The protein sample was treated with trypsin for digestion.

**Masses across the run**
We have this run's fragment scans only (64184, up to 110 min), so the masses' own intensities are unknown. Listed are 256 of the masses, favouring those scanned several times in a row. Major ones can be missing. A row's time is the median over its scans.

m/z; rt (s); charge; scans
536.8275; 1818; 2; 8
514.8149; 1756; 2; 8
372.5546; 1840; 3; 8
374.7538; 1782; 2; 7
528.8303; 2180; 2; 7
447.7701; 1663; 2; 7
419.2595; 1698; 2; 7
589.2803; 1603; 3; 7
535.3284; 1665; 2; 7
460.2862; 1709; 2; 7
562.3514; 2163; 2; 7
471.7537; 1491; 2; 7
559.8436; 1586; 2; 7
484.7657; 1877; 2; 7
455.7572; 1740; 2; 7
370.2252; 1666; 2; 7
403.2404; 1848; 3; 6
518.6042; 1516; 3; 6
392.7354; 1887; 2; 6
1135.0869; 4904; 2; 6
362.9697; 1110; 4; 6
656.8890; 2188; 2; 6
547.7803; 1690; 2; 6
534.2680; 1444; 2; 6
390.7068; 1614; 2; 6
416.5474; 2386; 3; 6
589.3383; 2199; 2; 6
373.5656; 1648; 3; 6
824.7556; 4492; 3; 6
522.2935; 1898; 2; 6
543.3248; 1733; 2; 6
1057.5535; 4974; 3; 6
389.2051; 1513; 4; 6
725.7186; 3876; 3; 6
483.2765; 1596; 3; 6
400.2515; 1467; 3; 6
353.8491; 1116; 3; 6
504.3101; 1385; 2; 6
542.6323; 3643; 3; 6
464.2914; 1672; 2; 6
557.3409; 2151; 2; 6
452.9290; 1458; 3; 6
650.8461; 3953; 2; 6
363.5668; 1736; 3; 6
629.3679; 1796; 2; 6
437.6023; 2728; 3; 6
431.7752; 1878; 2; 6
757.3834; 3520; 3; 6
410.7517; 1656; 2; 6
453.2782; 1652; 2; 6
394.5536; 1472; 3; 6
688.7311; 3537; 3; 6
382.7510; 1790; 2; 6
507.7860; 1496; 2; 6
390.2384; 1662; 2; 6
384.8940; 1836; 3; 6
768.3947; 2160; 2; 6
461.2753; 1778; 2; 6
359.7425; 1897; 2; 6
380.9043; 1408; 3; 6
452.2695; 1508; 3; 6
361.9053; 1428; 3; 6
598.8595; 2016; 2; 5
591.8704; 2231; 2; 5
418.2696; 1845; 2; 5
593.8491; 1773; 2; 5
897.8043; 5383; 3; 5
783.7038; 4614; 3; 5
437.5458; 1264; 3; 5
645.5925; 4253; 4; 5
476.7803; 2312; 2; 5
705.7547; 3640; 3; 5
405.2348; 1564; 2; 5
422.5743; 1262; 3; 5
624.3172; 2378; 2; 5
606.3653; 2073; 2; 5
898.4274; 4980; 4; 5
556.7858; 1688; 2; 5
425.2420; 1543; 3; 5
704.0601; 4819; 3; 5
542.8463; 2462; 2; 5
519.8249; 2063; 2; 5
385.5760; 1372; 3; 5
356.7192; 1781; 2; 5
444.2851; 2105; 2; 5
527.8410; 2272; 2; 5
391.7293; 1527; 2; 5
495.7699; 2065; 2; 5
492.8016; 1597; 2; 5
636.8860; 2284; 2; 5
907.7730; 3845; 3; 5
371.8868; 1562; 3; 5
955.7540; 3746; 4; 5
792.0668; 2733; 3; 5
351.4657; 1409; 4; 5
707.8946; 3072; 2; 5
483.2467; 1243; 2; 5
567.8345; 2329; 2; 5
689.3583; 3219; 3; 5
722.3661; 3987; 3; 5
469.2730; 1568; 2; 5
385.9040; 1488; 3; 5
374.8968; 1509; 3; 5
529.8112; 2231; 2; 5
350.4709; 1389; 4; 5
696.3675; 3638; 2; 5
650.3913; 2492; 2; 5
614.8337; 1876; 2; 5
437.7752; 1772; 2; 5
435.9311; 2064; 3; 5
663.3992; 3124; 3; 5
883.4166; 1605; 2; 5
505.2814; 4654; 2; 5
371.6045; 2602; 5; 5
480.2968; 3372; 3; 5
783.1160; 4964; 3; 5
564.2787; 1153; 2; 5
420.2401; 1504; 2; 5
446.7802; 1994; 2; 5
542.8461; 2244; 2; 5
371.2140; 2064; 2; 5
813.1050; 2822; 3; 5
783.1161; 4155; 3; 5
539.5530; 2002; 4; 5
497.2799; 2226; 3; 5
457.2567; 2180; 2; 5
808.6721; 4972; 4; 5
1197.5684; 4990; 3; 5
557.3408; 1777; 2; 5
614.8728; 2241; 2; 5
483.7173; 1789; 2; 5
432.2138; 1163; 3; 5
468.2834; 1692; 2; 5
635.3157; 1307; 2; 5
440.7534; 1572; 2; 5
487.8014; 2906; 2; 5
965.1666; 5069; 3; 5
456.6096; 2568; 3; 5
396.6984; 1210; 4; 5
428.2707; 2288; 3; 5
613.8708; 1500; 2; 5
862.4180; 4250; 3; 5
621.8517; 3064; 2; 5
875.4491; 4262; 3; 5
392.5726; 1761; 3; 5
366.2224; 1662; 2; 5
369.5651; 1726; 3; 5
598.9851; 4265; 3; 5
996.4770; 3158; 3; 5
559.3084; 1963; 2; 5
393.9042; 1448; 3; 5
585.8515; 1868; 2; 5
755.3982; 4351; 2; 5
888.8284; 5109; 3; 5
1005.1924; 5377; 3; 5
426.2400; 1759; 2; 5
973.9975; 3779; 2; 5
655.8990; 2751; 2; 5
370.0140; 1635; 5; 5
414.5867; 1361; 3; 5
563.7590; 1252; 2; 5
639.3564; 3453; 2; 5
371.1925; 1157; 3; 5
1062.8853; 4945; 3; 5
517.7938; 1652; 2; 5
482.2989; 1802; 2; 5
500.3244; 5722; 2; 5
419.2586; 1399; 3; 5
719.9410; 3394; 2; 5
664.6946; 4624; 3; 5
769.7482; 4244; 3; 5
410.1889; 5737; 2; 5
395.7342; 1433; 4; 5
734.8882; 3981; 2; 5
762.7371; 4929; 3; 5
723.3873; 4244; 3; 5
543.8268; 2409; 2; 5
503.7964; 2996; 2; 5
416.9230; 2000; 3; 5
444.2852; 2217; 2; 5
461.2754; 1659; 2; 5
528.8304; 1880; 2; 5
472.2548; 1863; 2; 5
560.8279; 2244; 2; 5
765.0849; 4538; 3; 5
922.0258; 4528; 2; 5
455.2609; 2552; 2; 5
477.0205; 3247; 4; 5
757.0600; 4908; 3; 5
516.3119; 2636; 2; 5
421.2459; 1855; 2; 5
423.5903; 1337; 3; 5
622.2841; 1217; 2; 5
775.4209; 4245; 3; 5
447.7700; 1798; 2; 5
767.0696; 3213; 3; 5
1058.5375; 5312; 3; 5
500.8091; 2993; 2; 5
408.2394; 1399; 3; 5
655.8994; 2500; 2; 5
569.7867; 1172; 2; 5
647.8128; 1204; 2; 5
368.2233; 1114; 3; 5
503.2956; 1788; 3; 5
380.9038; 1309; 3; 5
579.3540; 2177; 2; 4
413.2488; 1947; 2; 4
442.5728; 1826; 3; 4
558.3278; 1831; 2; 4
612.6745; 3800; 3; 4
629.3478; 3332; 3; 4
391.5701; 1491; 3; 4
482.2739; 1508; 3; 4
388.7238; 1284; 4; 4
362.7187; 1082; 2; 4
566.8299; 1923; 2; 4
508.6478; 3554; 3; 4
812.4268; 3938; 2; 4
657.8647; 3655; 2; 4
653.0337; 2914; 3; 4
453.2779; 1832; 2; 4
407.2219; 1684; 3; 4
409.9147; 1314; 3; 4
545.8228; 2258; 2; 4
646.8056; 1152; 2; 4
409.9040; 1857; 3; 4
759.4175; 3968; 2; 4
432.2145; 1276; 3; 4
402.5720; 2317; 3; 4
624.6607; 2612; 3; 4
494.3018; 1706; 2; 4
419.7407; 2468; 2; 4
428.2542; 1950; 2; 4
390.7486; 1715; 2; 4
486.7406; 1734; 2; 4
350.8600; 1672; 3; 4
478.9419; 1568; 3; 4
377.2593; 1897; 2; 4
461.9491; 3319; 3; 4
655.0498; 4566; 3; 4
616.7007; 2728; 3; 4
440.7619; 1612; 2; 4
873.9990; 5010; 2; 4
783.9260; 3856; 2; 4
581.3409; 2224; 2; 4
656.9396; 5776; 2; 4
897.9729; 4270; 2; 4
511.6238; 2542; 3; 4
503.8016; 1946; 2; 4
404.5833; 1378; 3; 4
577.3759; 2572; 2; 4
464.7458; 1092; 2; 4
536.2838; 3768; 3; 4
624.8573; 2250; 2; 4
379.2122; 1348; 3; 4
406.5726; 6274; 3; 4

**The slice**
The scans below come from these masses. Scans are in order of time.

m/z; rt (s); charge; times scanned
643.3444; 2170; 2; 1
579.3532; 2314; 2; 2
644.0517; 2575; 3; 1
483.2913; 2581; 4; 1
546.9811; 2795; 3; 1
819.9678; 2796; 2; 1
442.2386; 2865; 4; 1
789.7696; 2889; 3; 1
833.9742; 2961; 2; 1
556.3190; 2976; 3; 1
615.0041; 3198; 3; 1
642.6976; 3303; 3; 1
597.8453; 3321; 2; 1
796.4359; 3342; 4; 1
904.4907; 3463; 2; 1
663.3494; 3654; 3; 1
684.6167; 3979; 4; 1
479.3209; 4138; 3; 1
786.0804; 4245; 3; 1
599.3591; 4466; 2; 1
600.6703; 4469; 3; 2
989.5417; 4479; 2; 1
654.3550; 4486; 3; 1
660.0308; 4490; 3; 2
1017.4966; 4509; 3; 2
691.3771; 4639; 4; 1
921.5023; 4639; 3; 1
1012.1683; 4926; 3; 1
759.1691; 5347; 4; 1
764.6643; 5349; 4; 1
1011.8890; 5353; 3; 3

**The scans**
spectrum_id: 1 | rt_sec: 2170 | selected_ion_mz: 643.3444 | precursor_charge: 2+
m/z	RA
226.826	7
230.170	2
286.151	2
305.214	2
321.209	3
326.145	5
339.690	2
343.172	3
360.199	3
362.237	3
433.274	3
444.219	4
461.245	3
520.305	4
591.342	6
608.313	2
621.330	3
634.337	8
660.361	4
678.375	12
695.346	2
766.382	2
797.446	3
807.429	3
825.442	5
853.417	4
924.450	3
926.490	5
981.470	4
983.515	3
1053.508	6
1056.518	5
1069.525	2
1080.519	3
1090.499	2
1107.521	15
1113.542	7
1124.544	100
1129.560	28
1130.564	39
Best hit: [TMTpro]-GASASFTGQR [99%]
Identified fragments: 286.151 = y2-NH3+ | 305.214 = cleaved tag | 343.172 = y3-NH3+ | 360.199 = y3+ | 362.237 = b1+ | 433.274 = b2+ | 444.219 = y4-NH3+ | 461.245 = y4+ | 520.305 = b3+ | 591.342 = b4+ | 608.313 = y5+ | 634.337 = precursor-H2O++ | 660.361 = b5-H2O+ | 678.375 = b5+ | 695.346 = y6+ | 766.382 = y7+ | 797.446 = a6+ | 807.429 = b6-H2O+ | 825.442 = b6+ | 853.417 = y8+ | 924.450 = y9+ | 926.490 = b7+ | 983.515 = b8+

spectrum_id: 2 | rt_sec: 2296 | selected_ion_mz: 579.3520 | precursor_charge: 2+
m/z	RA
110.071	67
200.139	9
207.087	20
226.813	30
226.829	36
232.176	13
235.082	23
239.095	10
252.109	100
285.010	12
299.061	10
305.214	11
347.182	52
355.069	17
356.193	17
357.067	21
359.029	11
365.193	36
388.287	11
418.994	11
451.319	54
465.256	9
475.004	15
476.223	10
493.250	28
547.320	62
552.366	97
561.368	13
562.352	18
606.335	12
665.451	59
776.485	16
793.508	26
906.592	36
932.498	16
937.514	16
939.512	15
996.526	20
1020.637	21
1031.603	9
Best hit: HNLQITK[TMTpro] [99%]
Identified fragments: 110.071 = imm. H | 235.082 = b2-NH3+ | 252.109 = b2+ | 305.214 = cleaved tag | 347.182 = b3-H2O+ | 356.193 = int(NLQ) | 365.193 = b3+ | 451.319 = y1+ | 465.256 = a4+ | 476.223 = b4-NH3+ | 493.250 = b4+ | 552.366 = y2+ | 606.335 = b5+ | 665.451 = y3+ | 776.485 = y4-NH3+ | 793.508 = y4+ | 906.592 = y5+ | 1020.637 = y6+

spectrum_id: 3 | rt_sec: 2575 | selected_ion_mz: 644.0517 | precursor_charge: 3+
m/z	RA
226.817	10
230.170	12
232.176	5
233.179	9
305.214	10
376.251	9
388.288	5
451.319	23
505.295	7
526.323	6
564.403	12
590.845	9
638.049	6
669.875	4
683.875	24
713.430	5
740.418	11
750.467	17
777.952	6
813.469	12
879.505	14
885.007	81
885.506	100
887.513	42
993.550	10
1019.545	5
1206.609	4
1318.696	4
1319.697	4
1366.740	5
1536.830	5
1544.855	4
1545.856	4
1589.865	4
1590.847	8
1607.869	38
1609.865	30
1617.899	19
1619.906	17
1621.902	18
Best hit: [TMTpro]-AEK[TMTpro]NEGEIK[TMTpro] [99%]
Identified fragments: 305.214 = cleaved tag | 376.251 = b1+ | 451.319 = y1+ | 505.295 = b2+ | 526.323 = b4++ | 564.403 = y2+ | 590.845 = b5++ | 638.049 = precursor-H2O+++ | 683.875 = b7++ | 713.430 = y7++ | 740.418 = b8++ | 750.467 = y4+ | 777.952 = y8++ | 879.505 = y5+ | 993.550 = y6+ | 1366.740 = b7+

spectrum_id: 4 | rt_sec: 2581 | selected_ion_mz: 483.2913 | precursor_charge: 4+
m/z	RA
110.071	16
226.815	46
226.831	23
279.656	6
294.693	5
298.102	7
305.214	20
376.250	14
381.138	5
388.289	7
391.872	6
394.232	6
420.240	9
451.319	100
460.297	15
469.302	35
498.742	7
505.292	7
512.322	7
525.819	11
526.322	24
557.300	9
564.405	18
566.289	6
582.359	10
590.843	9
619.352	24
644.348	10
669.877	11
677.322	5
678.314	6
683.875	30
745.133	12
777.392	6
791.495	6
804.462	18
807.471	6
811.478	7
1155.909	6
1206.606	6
Same neutral mass as scan 3, at another charge and at about the same time. Shared peaks include scan 3's b1+, b2+, b4++, b5++, b7++, y1+ and y2+.
Best hit: [TMTpro]-AEK[TMTpro]NEGEIK[TMTpro] [99%]
Identified fragments: 305.214 = cleaved tag | 376.250 = b1+ | 451.319 = y1+ | 460.297 = b3-H2O++ | 469.302 = b3++ | 505.292 = b2+ | 526.322 = b4++ | 564.405 = y2+ | 590.843 = b5++ | 619.352 = b6++ | 683.875 = b7++

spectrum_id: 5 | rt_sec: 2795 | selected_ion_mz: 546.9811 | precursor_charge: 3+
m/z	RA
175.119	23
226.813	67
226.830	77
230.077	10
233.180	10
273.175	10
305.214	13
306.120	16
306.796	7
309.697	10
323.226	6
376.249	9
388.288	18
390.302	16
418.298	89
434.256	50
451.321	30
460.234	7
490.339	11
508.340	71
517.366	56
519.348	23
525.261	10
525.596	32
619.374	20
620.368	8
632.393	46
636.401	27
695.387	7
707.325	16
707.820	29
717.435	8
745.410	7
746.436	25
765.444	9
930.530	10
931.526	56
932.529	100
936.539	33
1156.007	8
Best hit: [TMTpro]-LVDNQEQGK[TMTpro] [99%]
Identified fragments: 305.214 = cleaved tag | 390.302 = a1+ | 418.298 = b1+ | 451.321 = y1+ | 508.340 = y2+ | 517.366 = b2+ | 619.374 = y3-NH3+ | 632.393 = b3+ | 636.401 = y3+ | 746.436 = b4+ | 765.444 = y4+

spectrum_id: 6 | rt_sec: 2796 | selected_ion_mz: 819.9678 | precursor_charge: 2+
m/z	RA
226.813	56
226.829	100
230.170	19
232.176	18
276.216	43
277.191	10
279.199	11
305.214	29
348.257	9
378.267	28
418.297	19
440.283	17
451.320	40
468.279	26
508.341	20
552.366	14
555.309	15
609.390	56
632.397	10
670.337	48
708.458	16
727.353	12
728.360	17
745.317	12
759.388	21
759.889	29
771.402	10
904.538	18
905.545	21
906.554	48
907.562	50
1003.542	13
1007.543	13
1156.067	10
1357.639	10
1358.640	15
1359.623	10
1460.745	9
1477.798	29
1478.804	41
The same neutral mass as scan 5, in a different charge state and at about the same time. The peaks in common include that scan's b1+, b3+, y1+ and y2+.
Best hit: [TMTpro]-LVDNQEQGK[TMTpro] [75%]
Identified fragments: 305.214 = cleaved tag | 418.297 = b1+ | 451.320 = y1+ | 508.341 = y2+ | 632.397 = b3+ | 1003.542 = b6+ | 1007.543 = y6+

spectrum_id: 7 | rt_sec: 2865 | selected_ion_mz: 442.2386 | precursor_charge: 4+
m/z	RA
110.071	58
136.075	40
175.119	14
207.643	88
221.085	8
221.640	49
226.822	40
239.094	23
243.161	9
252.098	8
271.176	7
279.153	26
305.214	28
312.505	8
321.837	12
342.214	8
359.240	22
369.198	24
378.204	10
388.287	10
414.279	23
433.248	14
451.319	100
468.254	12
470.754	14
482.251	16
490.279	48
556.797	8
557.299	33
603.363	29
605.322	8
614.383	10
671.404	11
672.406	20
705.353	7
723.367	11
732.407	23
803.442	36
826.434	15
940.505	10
Best hit: [TMTpro]-HDPTAHAEIMALR [99%]
Identified fragments: 110.071 = imm. H | 175.119 = y1+ | 221.640 = b1++ | 271.176 = y2-NH3+ | 279.153 = b2++ | 305.214 = cleaved tag | 321.837 = b6+++ | 342.214 = y3-NH3+ | 359.240 = y3+ | 369.198 = b4-H2O++ | 378.204 = b4++ | 414.279 = a1+ | 470.754 = y8++ | 482.251 = b6++ | 490.279 = y4+ | 556.797 = y10++ | 557.299 = b2+ | 603.363 = y5+ | 605.322 = y11++ | 732.407 = y6+ | 803.442 = y7+ | 826.434 = b5+ | 940.505 = y8+

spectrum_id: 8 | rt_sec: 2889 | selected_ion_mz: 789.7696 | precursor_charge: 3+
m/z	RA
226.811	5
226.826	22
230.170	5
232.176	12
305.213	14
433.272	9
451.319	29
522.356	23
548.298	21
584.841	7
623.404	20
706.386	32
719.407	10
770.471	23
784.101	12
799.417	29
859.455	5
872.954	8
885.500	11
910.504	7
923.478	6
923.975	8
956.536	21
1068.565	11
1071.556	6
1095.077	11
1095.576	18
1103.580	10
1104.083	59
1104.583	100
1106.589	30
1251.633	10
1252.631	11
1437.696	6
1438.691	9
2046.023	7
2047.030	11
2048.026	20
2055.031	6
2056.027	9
Best hit: [TMTpro]-QDK[TMTpro]TSQDADFTAK[TMTpro] [99%]
Identified fragments: 305.213 = cleaved tag | 433.272 = b1+ | 451.319 = y1+ | 522.356 = y2+ | 548.298 = b2+ | 584.841 = b5++ | 623.404 = y3+ | 706.386 = b7++ | 770.471 = y4+ | 784.101 = precursor-NH3+++ | 799.417 = b9++ | 872.954 = b10++ | 885.500 = y5+ | 910.504 = y11++ | 923.478 = b11++ | 923.975 = b11++ isotope | 956.536 = y6+ | 1071.556 = y7+

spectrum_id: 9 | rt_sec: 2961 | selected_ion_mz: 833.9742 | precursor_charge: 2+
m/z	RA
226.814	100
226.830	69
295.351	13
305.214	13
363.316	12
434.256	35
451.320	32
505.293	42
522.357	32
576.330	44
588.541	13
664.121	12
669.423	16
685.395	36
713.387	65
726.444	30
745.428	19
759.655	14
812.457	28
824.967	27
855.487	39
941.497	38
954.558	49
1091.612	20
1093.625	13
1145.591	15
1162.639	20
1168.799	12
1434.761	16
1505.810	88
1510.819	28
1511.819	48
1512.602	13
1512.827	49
Best hit: [TMTpro]-EAAHVEGFAK[TMTpro] [99%]
Identified fragments: 305.214 = cleaved tag | 434.256 = b1+ | 451.320 = y1+ | 505.293 = b2+ | 522.357 = y2+ | 576.330 = b3+ | 669.423 = y3+ | 685.395 = a4+ | 713.387 = b4+ | 726.444 = y4+ | 812.457 = b5+ | 824.967 = precursor-H2O++ | 855.487 = y5+ | 941.497 = b6+ | 954.558 = y6+ | 1091.612 = y7+ | 1145.591 = b8+

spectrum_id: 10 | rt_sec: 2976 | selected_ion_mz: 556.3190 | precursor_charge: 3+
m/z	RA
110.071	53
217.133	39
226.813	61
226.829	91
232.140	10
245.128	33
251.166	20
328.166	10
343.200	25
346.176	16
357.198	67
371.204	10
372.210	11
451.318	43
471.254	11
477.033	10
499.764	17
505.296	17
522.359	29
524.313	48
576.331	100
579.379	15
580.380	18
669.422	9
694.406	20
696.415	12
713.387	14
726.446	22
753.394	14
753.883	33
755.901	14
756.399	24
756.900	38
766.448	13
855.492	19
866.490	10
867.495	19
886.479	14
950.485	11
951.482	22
The same neutral mass as scan 9, at another charge and at about the same time. Shared peaks include that scan's b2+, b3+, b4+, y1+, y2+, y3+, y4+ and y5+.
Best hit: [TMTpro]-EAAHVEGFAK[TMTpro] [99%]
Identified fragments: 110.071 = imm. H | 357.198 = b4++ | 451.318 = y1+ | 471.254 = b6++ | 499.764 = b7++ | 505.296 = b2+ | 522.359 = y2+ | 576.331 = b3+ | 669.422 = y3+ | 713.387 = b4+ | 726.446 = y4+ | 855.492 = y5+

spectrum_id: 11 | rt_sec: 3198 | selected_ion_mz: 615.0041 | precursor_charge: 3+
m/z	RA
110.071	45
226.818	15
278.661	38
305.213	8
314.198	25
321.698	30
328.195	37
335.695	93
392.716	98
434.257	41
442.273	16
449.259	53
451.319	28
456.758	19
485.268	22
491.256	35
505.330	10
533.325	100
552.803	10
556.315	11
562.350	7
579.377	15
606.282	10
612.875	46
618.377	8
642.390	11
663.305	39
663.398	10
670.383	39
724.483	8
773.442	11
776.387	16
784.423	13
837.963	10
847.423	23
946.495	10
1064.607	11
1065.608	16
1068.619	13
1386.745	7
Best hit: [TMTpro]-HNVELVAIGN[Deamidated]GTASR [99%]
Identified fragments: 110.071 = imm. H | 278.661 = b2++ | 305.213 = cleaved tag | 328.195 = b3++ | 392.716 = b4++ | 442.273 = b1+ | 449.259 = b5++ | 491.256 = y5+ | 556.315 = b2+ | 606.282 = y6+ | 663.305 = y7+ | 776.387 = y8+ | 784.423 = b4+ | 847.423 = y9+ | 946.495 = y10+

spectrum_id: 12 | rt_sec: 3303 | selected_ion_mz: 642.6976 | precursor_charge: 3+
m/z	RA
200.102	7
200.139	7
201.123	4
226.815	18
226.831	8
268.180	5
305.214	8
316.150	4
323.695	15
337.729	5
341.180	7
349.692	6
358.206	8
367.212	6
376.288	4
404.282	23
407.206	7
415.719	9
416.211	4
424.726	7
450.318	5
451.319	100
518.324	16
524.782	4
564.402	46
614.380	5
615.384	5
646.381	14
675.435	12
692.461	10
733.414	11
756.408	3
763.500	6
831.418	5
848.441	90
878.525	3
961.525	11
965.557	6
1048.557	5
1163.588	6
Best hit: [TMTpro]-VNQSDISDAQIK[TMTpro] [99%]
Identified fragments: 200.102 = int(AQ) | 201.123 = int(IS) | 305.214 = cleaved tag | 316.150 = int(SDI) | 376.288 = a1+ | 404.282 = b1+ | 451.319 = y1+ | 518.324 = b2+ | 564.402 = y2+ | 646.381 = b3+ | 675.435 = y3-NH3+ | 692.461 = y3+ | 733.414 = b4+ | 763.500 = y4+ | 831.418 = b5-NH3+ | 848.441 = b5+ | 878.525 = y5+ | 961.525 = b6+ | 965.557 = y6+ | 1048.557 = b7+ | 1163.588 = b8+

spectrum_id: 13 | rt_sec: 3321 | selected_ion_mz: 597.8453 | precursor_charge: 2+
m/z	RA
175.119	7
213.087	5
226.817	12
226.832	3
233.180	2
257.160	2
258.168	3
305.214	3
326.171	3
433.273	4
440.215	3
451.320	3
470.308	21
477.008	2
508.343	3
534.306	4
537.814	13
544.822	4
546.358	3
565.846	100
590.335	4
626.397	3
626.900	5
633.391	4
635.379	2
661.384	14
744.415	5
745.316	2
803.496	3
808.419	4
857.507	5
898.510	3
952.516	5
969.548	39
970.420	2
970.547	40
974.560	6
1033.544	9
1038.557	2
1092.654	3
Best hit: [TMTpro]-GAIDM[Oxidation]IVR [90%]
Identified fragments: 175.119 = y1+ | 257.160 = y2-NH3+ | 305.214 = cleaved tag | 433.273 = b2+ | 470.308 = y4-CH4SO+ | 534.306 = y4+ | 546.358 = b3+ | 565.846 = precursor-CH4SO++ | 633.391 = a4+ | 661.384 = b4+ | 808.419 = b5+ | 857.507 = b6-CH4SO+

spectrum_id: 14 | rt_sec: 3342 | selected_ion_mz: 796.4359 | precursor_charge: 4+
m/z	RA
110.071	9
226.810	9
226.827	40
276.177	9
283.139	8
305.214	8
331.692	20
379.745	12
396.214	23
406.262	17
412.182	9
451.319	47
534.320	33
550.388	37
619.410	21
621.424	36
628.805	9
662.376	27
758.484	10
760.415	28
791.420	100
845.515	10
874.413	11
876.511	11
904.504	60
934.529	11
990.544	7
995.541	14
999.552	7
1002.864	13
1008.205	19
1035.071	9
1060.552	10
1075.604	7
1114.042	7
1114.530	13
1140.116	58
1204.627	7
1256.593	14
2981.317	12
Best hit: [TMTpro]-TQQEIPNAETMK[TMTpro]QTESHAVK[TMTpro] [99%]
Identified fragments: 110.071 = imm. H | 283.139 = int(PNA) | 305.214 = cleaved tag | 379.745 = y4++ | 406.262 = b1+ | 412.182 = int(PNAE) | 451.319 = y1+ | 534.320 = b2+ | 550.388 = y2+ | 621.424 = y3+ | 662.376 = b3+ | 758.484 = y4+ | 760.415 = y15+++ | 791.420 = b4+ | 845.515 = y5+ | 876.511 = a5+ | 904.504 = b5+ | 934.529 = y11++ | 990.544 = b12++ | 1075.604 = y7+ | 1140.116 = y15++

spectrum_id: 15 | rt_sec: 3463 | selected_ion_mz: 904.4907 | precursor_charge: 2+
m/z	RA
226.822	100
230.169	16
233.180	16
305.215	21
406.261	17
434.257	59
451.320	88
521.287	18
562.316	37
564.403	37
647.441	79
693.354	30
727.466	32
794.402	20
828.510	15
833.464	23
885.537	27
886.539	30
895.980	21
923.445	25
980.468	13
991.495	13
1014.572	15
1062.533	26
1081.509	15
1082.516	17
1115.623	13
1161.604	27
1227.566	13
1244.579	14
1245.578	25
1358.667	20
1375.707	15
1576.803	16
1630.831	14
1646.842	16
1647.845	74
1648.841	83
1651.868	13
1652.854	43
Best hit: [TMTpro]-EQMTEGTYLK[TMTpro] [99%]
Identified fragments: 305.215 = cleaved tag | 406.261 = a1+ | 434.257 = b1+ | 451.320 = y1+ | 562.316 = b2+ | 564.403 = y2+ | 693.354 = b3+ | 727.466 = y3+ | 794.402 = b4+ | 828.510 = y4+ | 885.537 = y5+ | 886.539 = y5+ isotope | 895.980 = precursor-NH3++ | 923.445 = b5+ | 980.468 = b6+ | 1014.572 = y6+ | 1081.509 = b7+ | 1082.516 = b7+ isotope | 1115.623 = y7+ | 1227.566 = b8-NH3+ | 1244.579 = b8+
Probable co-eluting peptide: [TMTpro]-TDLGDNAAVPVK[TMTpro]/2 at m/z 904.52, with 521.287 = b2+ | 647.441 = y3+ | 991.495 = b7+ | 1062.533 = b8+ | 1161.604 = b9+

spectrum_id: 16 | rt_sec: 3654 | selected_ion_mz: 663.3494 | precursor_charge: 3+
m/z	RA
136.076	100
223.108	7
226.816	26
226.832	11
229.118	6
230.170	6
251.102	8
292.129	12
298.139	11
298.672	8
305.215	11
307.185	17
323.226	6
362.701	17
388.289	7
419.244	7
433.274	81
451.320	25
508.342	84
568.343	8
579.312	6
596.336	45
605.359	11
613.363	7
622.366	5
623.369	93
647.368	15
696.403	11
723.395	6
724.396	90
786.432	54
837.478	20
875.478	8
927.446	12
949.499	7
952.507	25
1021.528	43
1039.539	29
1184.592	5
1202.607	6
Best hit: [TMTpro]-QYQLDSYYDGK[TMTpro] [99%]
Identified fragments: 136.076 = imm. Y | 223.108 = int(SY-CO) | 229.118 = int(LD) | 251.102 = int(SY) | 292.129 = int(YQ) | 305.215 = cleaved tag | 433.274 = b1+ | 451.320 = y1+ | 508.342 = y2+ | 568.343 = a2+ | 579.312 = b2-NH3+ | 596.336 = b2+ | 605.359 = y3-H2O+ | 623.369 = y3+ | 696.403 = a3+ | 724.396 = b3+ | 786.432 = y4+ | 837.478 = b4+ | 949.499 = y5+ | 952.507 = b5+ | 1021.528 = b6-H2O+ | 1039.539 = b6+ | 1184.592 = b7-H2O+ | 1202.607 = b7+

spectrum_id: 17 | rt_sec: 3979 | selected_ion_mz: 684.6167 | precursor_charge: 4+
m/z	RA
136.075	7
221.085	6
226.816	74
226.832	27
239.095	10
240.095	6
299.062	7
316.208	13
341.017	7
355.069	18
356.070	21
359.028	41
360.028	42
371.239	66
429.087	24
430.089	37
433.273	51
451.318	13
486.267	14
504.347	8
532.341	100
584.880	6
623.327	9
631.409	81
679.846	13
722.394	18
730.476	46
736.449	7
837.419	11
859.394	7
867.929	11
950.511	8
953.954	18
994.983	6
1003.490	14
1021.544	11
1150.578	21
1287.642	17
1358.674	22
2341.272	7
Best hit: [TMTpro]-QVVVVGDYNVAHEAIDVHDPVR [99%]
Identified fragments: 136.075 = imm. Y | 371.239 = y3+ | 433.273 = b1+ | 486.267 = y4+ | 504.347 = a2+ | 532.341 = b2+ | 623.327 = y5+ | 631.409 = b3+ | 679.846 = y12++ | 722.394 = y6+ | 730.476 = b4+ | 837.419 = y7+ | 867.929 = y15++ | 950.511 = y8+ | 953.954 = y17++ | 994.983 = y18-NH3++ | 1003.490 = y18++ | 1021.544 = y9+ | 1150.578 = y10+ | 1287.642 = y11+ | 1358.674 = y12+

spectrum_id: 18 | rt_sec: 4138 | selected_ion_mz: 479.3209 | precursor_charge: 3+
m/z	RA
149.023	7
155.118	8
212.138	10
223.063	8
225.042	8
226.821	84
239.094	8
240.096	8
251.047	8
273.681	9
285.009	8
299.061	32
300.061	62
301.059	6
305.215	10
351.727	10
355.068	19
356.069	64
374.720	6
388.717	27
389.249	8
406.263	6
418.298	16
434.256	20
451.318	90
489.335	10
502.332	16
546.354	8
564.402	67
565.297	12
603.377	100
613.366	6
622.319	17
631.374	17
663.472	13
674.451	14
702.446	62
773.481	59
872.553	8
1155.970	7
Best hit: [TMTpro]-LAGGVAVIK[TMTpro] [99%]
Identified fragments: 305.215 = cleaved tag | 418.298 = b1+ | 451.318 = y1+ | 489.335 = b2+ | 546.354 = b3+ | 564.402 = y2+ | 603.377 = b4+ | 663.472 = y3+ | 674.451 = a5+ | 702.446 = b5+ | 773.481 = b6+ | 872.553 = b7+

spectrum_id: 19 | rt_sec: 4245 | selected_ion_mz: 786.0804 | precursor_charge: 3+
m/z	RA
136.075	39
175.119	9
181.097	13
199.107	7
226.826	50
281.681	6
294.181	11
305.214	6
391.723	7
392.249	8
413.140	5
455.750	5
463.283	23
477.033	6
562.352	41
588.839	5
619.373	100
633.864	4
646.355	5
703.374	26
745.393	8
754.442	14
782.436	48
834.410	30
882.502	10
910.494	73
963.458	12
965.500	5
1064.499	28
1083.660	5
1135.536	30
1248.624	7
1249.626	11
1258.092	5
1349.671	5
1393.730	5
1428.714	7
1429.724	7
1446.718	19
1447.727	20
Best hit: [TMTpro]-SAVGYQPTLATEMGTLQER [90%]
Identified fragments: 136.075 = imm. Y | 175.119 = y1+ | 181.097 = int(PT-H2O) | 199.107 = int(PT) | 305.214 = cleaved tag | 392.249 = b1+ | 463.283 = b2+ | 562.352 = b3+ | 619.373 = b4+ | 646.355 = y5+ | 703.374 = y6+ | 754.442 = a5+ | 782.436 = b5+ | 834.410 = y7+ | 882.502 = a6+ | 910.494 = b6+ | 963.458 = y8+ | 1064.499 = y9+ | 1135.536 = y10+ | 1248.624 = y11+ | 1349.671 = y12+ | 1428.714 = y13-H2O+ | 1429.724 = y13-H2O+ isotope | 1446.718 = y13+ | 1447.727 = y13+ isotope

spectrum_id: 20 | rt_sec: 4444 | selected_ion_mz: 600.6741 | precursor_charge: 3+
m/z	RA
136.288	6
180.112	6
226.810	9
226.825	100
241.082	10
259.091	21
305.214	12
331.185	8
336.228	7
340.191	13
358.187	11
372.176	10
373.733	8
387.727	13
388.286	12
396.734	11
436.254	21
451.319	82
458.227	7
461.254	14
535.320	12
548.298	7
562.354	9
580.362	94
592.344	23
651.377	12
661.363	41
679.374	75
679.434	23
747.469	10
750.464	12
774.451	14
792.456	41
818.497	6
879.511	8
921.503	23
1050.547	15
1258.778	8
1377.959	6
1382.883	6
Best hit: [TMTpro]-MVGSIEEAVEK[TMTpro] [99%]
Identified fragments: 241.082 = int(EE-H2O) | 259.091 = int(EE) | 305.214 = cleaved tag | 372.176 = int(IEE) | 436.254 = b1+ | 451.319 = y1+ | 535.320 = b2+ | 562.354 = y2-H2O+ | 580.362 = y2+ | 592.344 = b3+ | 651.377 = a4+ | 661.363 = b4-H2O+ | 679.374 = b4+ | 679.434 = y3+ | 750.464 = y4+ | 774.451 = b5-H2O+ | 792.456 = b5+ | 879.511 = y5+ | 921.503 = b6+ | 1050.547 = b7+

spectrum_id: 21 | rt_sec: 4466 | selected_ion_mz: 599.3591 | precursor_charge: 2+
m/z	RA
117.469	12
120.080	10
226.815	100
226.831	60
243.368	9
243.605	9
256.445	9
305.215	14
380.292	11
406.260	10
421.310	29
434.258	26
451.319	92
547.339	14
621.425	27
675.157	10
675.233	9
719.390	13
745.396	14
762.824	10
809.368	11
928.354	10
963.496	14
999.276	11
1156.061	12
Best hit: not identified

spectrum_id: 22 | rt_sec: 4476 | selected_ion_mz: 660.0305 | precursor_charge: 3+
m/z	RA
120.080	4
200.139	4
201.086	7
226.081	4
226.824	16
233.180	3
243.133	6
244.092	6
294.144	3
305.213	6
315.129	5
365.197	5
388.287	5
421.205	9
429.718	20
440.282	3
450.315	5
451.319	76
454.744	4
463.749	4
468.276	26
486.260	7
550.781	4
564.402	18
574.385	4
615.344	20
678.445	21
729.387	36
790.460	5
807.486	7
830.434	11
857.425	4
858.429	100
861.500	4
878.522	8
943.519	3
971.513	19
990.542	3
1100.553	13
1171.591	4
Best hit: [TMTpro]-YFNELEAENIK[TMTpro] [99%]
Identified fragments: 120.080 = imm. F | 201.086 = int(EA) | 226.081 = int(NE-H2O) | 243.133 = int(EL) | 244.092 = int(NE) | 305.213 = cleaved tag | 315.129 = int(AEN) | 440.282 = a1+ | 451.319 = y1+ | 468.276 = b1+ | 564.402 = y2+ | 615.344 = b2+ | 678.445 = y3+ | 729.387 = b3+ | 790.460 = y4-NH3+ | 807.486 = y4+ | 830.434 = a4+ | 858.429 = b4+ | 861.500 = y5-NH3+ | 878.522 = y5+ | 943.519 = a5+ | 971.513 = b5+ | 990.542 = y6-NH3+ | 1100.553 = b6+ | 1171.591 = b7+

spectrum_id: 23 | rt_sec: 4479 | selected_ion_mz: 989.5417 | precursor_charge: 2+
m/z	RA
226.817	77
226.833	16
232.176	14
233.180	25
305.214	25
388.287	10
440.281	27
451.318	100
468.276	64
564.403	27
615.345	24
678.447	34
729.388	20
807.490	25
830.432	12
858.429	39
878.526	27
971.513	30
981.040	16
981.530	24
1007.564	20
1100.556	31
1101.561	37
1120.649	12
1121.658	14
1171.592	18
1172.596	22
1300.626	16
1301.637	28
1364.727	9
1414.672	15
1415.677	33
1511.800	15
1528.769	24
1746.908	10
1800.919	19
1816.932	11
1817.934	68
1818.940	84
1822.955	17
Same neutral mass as scan 22, at another charge and at about the same time. Shared peaks include scan 22's b5+, b6+, b7+, y1+, y2+, y3+, y4+ and y5+.
Best hit: [TMTpro]-YFNELEAENIK[TMTpro] [99%]
Identified fragments: 305.214 = cleaved tag | 440.281 = a1+ | 451.318 = y1+ | 468.276 = b1+ | 564.403 = y2+ | 615.345 = b2+ | 678.447 = y3+ | 729.388 = b3+ | 807.490 = y4+ | 830.432 = a4+ | 858.429 = b4+ | 878.526 = y5+ | 971.513 = b5+ | 1007.564 = y6+ | 1100.556 = b6+ | 1101.561 = b6+ isotope | 1120.649 = y7+ | 1121.658 = y7+ isotope | 1171.592 = b7+ | 1172.596 = b7+ isotope | 1300.626 = b8+ | 1414.672 = b9+

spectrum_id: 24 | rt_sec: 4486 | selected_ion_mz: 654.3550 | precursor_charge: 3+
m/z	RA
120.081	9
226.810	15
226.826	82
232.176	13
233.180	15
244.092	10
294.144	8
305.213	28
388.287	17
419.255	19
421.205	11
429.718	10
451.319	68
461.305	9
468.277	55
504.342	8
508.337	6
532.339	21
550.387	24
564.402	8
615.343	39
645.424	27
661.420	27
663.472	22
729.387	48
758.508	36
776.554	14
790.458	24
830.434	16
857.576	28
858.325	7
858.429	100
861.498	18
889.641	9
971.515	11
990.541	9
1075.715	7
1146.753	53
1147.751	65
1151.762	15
Compared with scan 23, this peptide measures about 17.03 Da lighter. Recurring here: scan 23's b1+, b2+, b3+, b4+, b5+, y1+ and y2+. Shifted by that mass: scan 23's y3+ to 661.420, y4+ to 790.458, y5+ to 861.498, y6+ to 990.541.
Best hit: [TMTpro]-YFNELEAEN[Ammonia-loss]IK[TMTpro] [75%]
Identified fragments: 120.081 = imm. F | 244.092 = int(NE) | 305.213 = cleaved tag | 451.319 = y1+ | 468.277 = b1+ | 564.402 = y2+ | 615.343 = b2+ | 661.420 = y3+ | 729.387 = b3+ | 790.458 = y4+ | 830.434 = a4+ | 858.429 = b4+ | 861.498 = y5+ | 971.515 = b5+ | 990.541 = y6+

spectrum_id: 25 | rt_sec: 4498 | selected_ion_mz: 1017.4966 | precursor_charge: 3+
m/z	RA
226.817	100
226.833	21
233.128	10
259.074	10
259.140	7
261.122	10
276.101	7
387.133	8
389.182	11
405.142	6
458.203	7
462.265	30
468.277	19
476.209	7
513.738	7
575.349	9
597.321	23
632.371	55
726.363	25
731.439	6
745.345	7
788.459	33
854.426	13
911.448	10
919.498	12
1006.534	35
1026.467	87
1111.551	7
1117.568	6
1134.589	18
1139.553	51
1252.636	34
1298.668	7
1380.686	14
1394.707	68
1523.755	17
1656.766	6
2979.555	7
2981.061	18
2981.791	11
Best hit: [TMTpro]-YEEQGDLIQM[Oxidation]EPYQSMGVGISVTR [99%]
Identified fragments: 233.128 = int(PY-CO) | 259.140 = y2-NH3+ | 261.122 = int(PY) | 276.101 = int(QM[Oxidation]) | 387.133 = int(QM[Oxidation]E-H2O) | 389.182 = int(IQM[Oxidation]) | 405.142 = int(QM[Oxidation]E) | 462.265 = y4+ | 468.277 = b1+ | 476.209 = int(PYQS) | 575.349 = y5+ | 597.321 = b2+ | 632.371 = y6+ | 726.363 = b3+ | 731.439 = y7+ | 788.459 = y8+ | 854.426 = b4+ | 911.448 = b5+ | 919.498 = y9+ | 1006.534 = y10+ | 1026.467 = b6+ | 1111.551 = a7+ | 1117.568 = y11-NH3+ | 1134.589 = y11+ | 1139.553 = b7+ | 1252.636 = b8+ | 1380.686 = b9+ | 1394.707 = y13+ | 1523.755 = y14+ | 1656.766 = b11+

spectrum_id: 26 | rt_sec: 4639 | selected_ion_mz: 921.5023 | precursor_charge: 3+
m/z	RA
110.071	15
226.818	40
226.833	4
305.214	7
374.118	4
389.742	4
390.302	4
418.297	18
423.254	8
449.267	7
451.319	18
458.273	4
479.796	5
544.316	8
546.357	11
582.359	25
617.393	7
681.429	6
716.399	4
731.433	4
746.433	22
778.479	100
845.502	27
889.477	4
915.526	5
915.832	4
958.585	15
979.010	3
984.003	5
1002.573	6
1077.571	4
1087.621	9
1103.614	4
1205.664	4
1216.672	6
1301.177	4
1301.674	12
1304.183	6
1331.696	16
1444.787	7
Best hit: [TMTpro]-LQAEVLEEDLNTTSHPVMK[TMTpro] [99%]
Identified fragments: 110.071 = imm. H | 305.214 = cleaved tag | 374.118 = int(EED) | 389.742 = y4++ | 390.302 = a1+ | 418.297 = b1+ | 451.319 = y1+ | 458.273 = y5++ | 546.357 = b2+ | 582.359 = y2+ | 617.393 = b3+ | 681.429 = y3+ | 716.399 = y10++ | 746.433 = b4+ | 778.479 = y4+ | 845.502 = b5+ | 915.832 = precursor-NH3+++ | 958.585 = b6+ | 984.003 = b15-H2O++ | 1002.573 = y6+ | 1087.621 = b7+ | 1103.614 = y7+ | 1216.672 = b8+ | 1301.674 = y9-NH3+ | 1331.696 = b9+ | 1444.787 = b10+

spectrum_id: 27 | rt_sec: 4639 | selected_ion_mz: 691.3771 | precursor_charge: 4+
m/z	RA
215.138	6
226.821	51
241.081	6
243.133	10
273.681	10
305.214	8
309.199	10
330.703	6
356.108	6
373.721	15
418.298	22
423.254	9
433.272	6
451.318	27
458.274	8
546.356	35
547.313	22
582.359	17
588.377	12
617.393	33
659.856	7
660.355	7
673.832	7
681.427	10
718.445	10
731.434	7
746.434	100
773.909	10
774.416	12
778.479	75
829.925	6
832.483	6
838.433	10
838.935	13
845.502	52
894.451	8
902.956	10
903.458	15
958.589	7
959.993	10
The same neutral mass as scan 26, in a different charge state and at about the same time. Shared peaks include scan 26's b4+, b5+, b6+, y1+, y2+, y3+, y4+ and y5++.
Best hit: [TMTpro]-LQAEVLEEDLNTTSHPVMK[TMTpro] [99%]
Identified fragments: 215.138 = int(LE-CO) | 243.133 = int(LE) | 305.214 = cleaved tag | 418.298 = b1+ | 451.318 = y1+ | 458.274 = y5++ | 546.356 = b2+ | 582.359 = y2+ | 617.393 = b3+ | 659.856 = y9++ | 660.355 = y9++ isotope | 681.427 = y3+ | 718.445 = a4+ | 746.434 = b4+ | 773.909 = y11++ | 774.416 = y11++ isotope | 778.479 = y4+ | 829.925 = y12-NH3++ | 838.433 = y12++ | 838.935 = y12++ isotope | 845.502 = b5+ | 902.956 = y13++ | 903.458 = y13++ isotope | 958.589 = b6+

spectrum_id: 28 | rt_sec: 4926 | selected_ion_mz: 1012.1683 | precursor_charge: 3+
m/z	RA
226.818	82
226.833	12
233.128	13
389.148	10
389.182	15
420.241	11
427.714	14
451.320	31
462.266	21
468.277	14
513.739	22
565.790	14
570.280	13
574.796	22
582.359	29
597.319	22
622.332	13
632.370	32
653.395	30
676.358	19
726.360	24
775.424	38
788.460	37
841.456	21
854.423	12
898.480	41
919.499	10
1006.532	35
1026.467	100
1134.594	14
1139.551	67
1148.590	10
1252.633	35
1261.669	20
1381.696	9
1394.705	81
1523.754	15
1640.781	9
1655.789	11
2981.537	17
Compared with scan 25, this peptide measures about 15.98 Da lighter. The peaks in common include scan 25's y4+, y6+, y8+, y9+, y10+, y11+, y13+ and y14+. Moved by the same mass: that scan's b11+ to 1640.781.
Best hit: [TMTpro]-YEEQGDLIQMEPYQSMGVGISVTR [99%]
Identified fragments: 389.148 = int(QME) | 389.182 = int(PYQ) | 462.266 = y4+ | 468.277 = b1+ | 597.319 = b2+ | 632.370 = y6+ | 726.360 = b3+ | 788.460 = y8+ | 854.423 = b4+ | 919.499 = y9+ | 1006.532 = y10+ | 1026.467 = b6+ | 1134.594 = y11+ | 1139.551 = b7+ | 1252.633 = b8+ | 1394.705 = y13+ | 1523.754 = y14+ | 1640.781 = b11+

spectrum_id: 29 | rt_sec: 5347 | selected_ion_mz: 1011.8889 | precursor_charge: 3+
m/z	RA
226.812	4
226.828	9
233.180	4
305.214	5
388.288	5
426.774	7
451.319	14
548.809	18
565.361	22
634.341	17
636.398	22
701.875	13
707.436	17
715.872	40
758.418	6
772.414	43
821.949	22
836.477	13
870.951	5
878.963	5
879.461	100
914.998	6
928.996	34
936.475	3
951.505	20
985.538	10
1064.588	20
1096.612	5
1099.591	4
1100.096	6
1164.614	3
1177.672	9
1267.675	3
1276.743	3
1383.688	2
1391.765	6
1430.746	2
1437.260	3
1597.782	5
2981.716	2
Best hit: [TMTpro]-K[TMTpro]DEDGNYLVDVILDEAANK[TMTpro] [99%]
Identified fragments: 305.214 = cleaved tag | 426.774 = b2++ | 451.319 = y1+ | 548.809 = b4++ | 565.361 = y2+ | 634.341 = b6++ | 636.398 = y3+ | 707.436 = y4+ | 715.872 = b7++ | 772.414 = b8++ | 821.949 = b9++ | 836.477 = y5+ | 870.951 = b10-NH3++ | 879.461 = b10++ | 928.996 = b11++ | 951.505 = y6+ | 985.538 = b12++ | 1064.588 = y7+ | 1096.612 = b4+ | 1099.591 = b14++ | 1100.096 = b14++ isotope | 1177.672 = y8+ | 1267.675 = b6+ | 1276.743 = y9+ | 1391.765 = y10+ | 1430.746 = b7+

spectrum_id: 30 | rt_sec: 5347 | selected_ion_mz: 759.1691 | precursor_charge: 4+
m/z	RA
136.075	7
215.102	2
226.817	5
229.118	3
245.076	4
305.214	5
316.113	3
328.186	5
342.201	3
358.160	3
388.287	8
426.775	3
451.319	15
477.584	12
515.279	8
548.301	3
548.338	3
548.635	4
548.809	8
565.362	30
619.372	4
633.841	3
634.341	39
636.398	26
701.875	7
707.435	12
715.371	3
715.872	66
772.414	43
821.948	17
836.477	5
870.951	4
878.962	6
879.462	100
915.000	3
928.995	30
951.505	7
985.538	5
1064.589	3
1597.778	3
Same neutral mass as scan 29, at another charge and at about the same time. The peaks in common include that scan's b12++, y1+, y2+, y3+, y4+, y5+, y6+ and y7+.
Best hit: [TMTpro]-K[TMTpro]DEDGNYLVDVILDEAANK[TMTpro] [99%]
Identified fragments: 136.075 = imm. Y | 215.102 = int(VD) | 229.118 = int(LD) | 245.076 = int(DE) | 305.214 = cleaved tag | 316.113 = int(DEA) | 328.186 = int(LVD) | 342.201 = int(ILD) | 358.160 = int(LDE) | 426.775 = b2++ | 451.319 = y1+ | 548.338 = y2-NH3+ | 548.809 = b4++ | 565.362 = y2+ | 619.372 = y3-NH3+ | 634.341 = b6++ | 636.398 = y3+ | 707.435 = y4+ | 715.872 = b7++ | 772.414 = b8++ | 821.948 = b9++ | 836.477 = y5+ | 870.951 = b10-NH3++ | 879.462 = b10++ | 928.995 = b11++ | 951.505 = y6+ | 985.538 = b12++ | 1064.589 = y7+

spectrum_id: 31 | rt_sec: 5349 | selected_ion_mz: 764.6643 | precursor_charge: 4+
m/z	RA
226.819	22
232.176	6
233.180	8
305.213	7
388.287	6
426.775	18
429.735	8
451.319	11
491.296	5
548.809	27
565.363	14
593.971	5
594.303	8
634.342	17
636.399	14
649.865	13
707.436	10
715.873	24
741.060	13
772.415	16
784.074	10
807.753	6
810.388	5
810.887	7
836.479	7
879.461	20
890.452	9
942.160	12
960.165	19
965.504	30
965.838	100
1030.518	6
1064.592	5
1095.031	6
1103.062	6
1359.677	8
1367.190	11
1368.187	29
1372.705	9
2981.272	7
Compared with scan 30, the neutral mass is about 21.98 Da heavier. The peaks in common include scan 30's b7++, b8++, b10++, y1+, y2+, y3+, y4+ and y5+.
Best hit: [TMTpro]-K[TMTpro]DEDGNYLVDVILDEAANK[TMTpro], carrying a sodium ion in place of a proton (+21.982 Da) at an undetermined site [90%]
Identified fragments: 305.213 = cleaved tag | 426.775 = b2++ | 451.319 = y1+ | 491.296 = b3++ | 548.809 = b4++ | 565.363 = y2+ | 634.342 = b6++ | 636.399 = y3+ | 649.865 = y9++ | 707.436 = y4+ | 715.873 = b7++ | 772.415 = b8++ | 836.479 = y5+ | 879.461 = b10++

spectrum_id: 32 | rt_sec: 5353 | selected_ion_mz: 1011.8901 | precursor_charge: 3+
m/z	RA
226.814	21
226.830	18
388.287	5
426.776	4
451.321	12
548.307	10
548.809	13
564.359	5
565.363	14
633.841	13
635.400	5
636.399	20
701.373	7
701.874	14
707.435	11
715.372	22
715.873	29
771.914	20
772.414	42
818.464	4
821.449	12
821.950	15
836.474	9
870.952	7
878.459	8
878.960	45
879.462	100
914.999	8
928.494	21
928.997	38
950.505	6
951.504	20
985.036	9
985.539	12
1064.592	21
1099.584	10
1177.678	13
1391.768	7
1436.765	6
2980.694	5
Same neutral mass as scan 30, at another charge and at about the same time. Shared peaks include scan 30's b12++, y1+, y2+, y3+, y4+, y5+, y6+ and y7+.
Best hit: [TMTpro]-K[TMTpro]DEDGNYLVDVILDEAANK[TMTpro] [99%]
Identified fragments: 426.776 = b2++ | 451.321 = y1+ | 548.809 = b4++ | 565.363 = y2+ | 636.399 = y3+ | 707.435 = y4+ | 715.873 = b7++ | 772.414 = b8++ | 818.464 = y5-H2O+ | 821.950 = b9++ | 836.474 = y5+ | 870.952 = b10-NH3++ | 879.462 = b10++ | 928.997 = b11++ | 951.504 = y6+ | 985.539 = b12++ | 1064.592 = y7+ | 1099.584 = b14++ | 1177.678 = y8+ | 1391.768 = y10+

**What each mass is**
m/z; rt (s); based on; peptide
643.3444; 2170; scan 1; [TMTpro]-GASASFTGQR
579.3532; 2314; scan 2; HNLQITK[TMTpro]
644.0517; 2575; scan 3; [TMTpro]-AEK[TMTpro]NEGEIK[TMTpro]
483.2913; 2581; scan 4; [TMTpro]-AEK[TMTpro]NEGEIK[TMTpro]
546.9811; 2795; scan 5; [TMTpro]-LVDNQEQGK[TMTpro]
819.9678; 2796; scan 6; [TMTpro]-LVDNQEQGK[TMTpro] (uncertain)
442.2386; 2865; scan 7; [TMTpro]-HDPTAHAEIMALR
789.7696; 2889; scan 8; [TMTpro]-QDK[TMTpro]TSQDADFTAK[TMTpro]
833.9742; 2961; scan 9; [TMTpro]-EAAHVEGFAK[TMTpro]
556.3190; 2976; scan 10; [TMTpro]-EAAHVEGFAK[TMTpro]
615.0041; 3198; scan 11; [TMTpro]-HNVELVAIGN[Deamidated]GTASR
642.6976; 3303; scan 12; [TMTpro]-VNQSDISDAQIK[TMTpro]
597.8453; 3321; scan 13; [TMTpro]-GAIDM[Oxidation]IVR
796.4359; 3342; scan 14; [TMTpro]-TQQEIPNAETMK[TMTpro]QTESHAVK[TMTpro]
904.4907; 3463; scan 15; [TMTpro]-EQMTEGTYLK[TMTpro]
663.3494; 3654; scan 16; [TMTpro]-QYQLDSYYDGK[TMTpro]
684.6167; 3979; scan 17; [TMTpro]-QVVVVGDYNVAHEAIDVHDPVR
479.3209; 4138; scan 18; [TMTpro]-LAGGVAVIK[TMTpro]
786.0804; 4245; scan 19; [TMTpro]-SAVGYQPTLATEMGTLQER
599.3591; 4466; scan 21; unknown
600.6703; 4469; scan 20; [TMTpro]-MVGSIEEAVEK[TMTpro]
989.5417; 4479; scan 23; [TMTpro]-YFNELEAENIK[TMTpro]
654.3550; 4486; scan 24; [TMTpro]-YFNELEAEN[Ammonia-loss]IK[TMTpro] (uncertain)
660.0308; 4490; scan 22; [TMTpro]-YFNELEAENIK[TMTpro]
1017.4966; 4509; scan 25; [TMTpro]-YEEQGDLIQM[Oxidation]EPYQSMGVGISVTR
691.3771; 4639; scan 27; [TMTpro]-LQAEVLEEDLNTTSHPVMK[TMTpro]
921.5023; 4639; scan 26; [TMTpro]-LQAEVLEEDLNTTSHPVMK[TMTpro]
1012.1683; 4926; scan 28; [TMTpro]-YEEQGDLIQMEPYQSMGVGISVTR
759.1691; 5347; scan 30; [TMTpro]-K[TMTpro]DEDGNYLVDVILDEAANK[TMTpro]
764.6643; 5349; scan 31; [TMTpro]-K[TMTpro]DEDGNYLVDVILDEAANK[TMTpro] and a sodium ion in place of a proton (+21.982 Da), position not fixed by the fragments
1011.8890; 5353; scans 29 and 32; [TMTpro]-K[TMTpro]DEDGNYLVDVILDEAANK[TMTpro]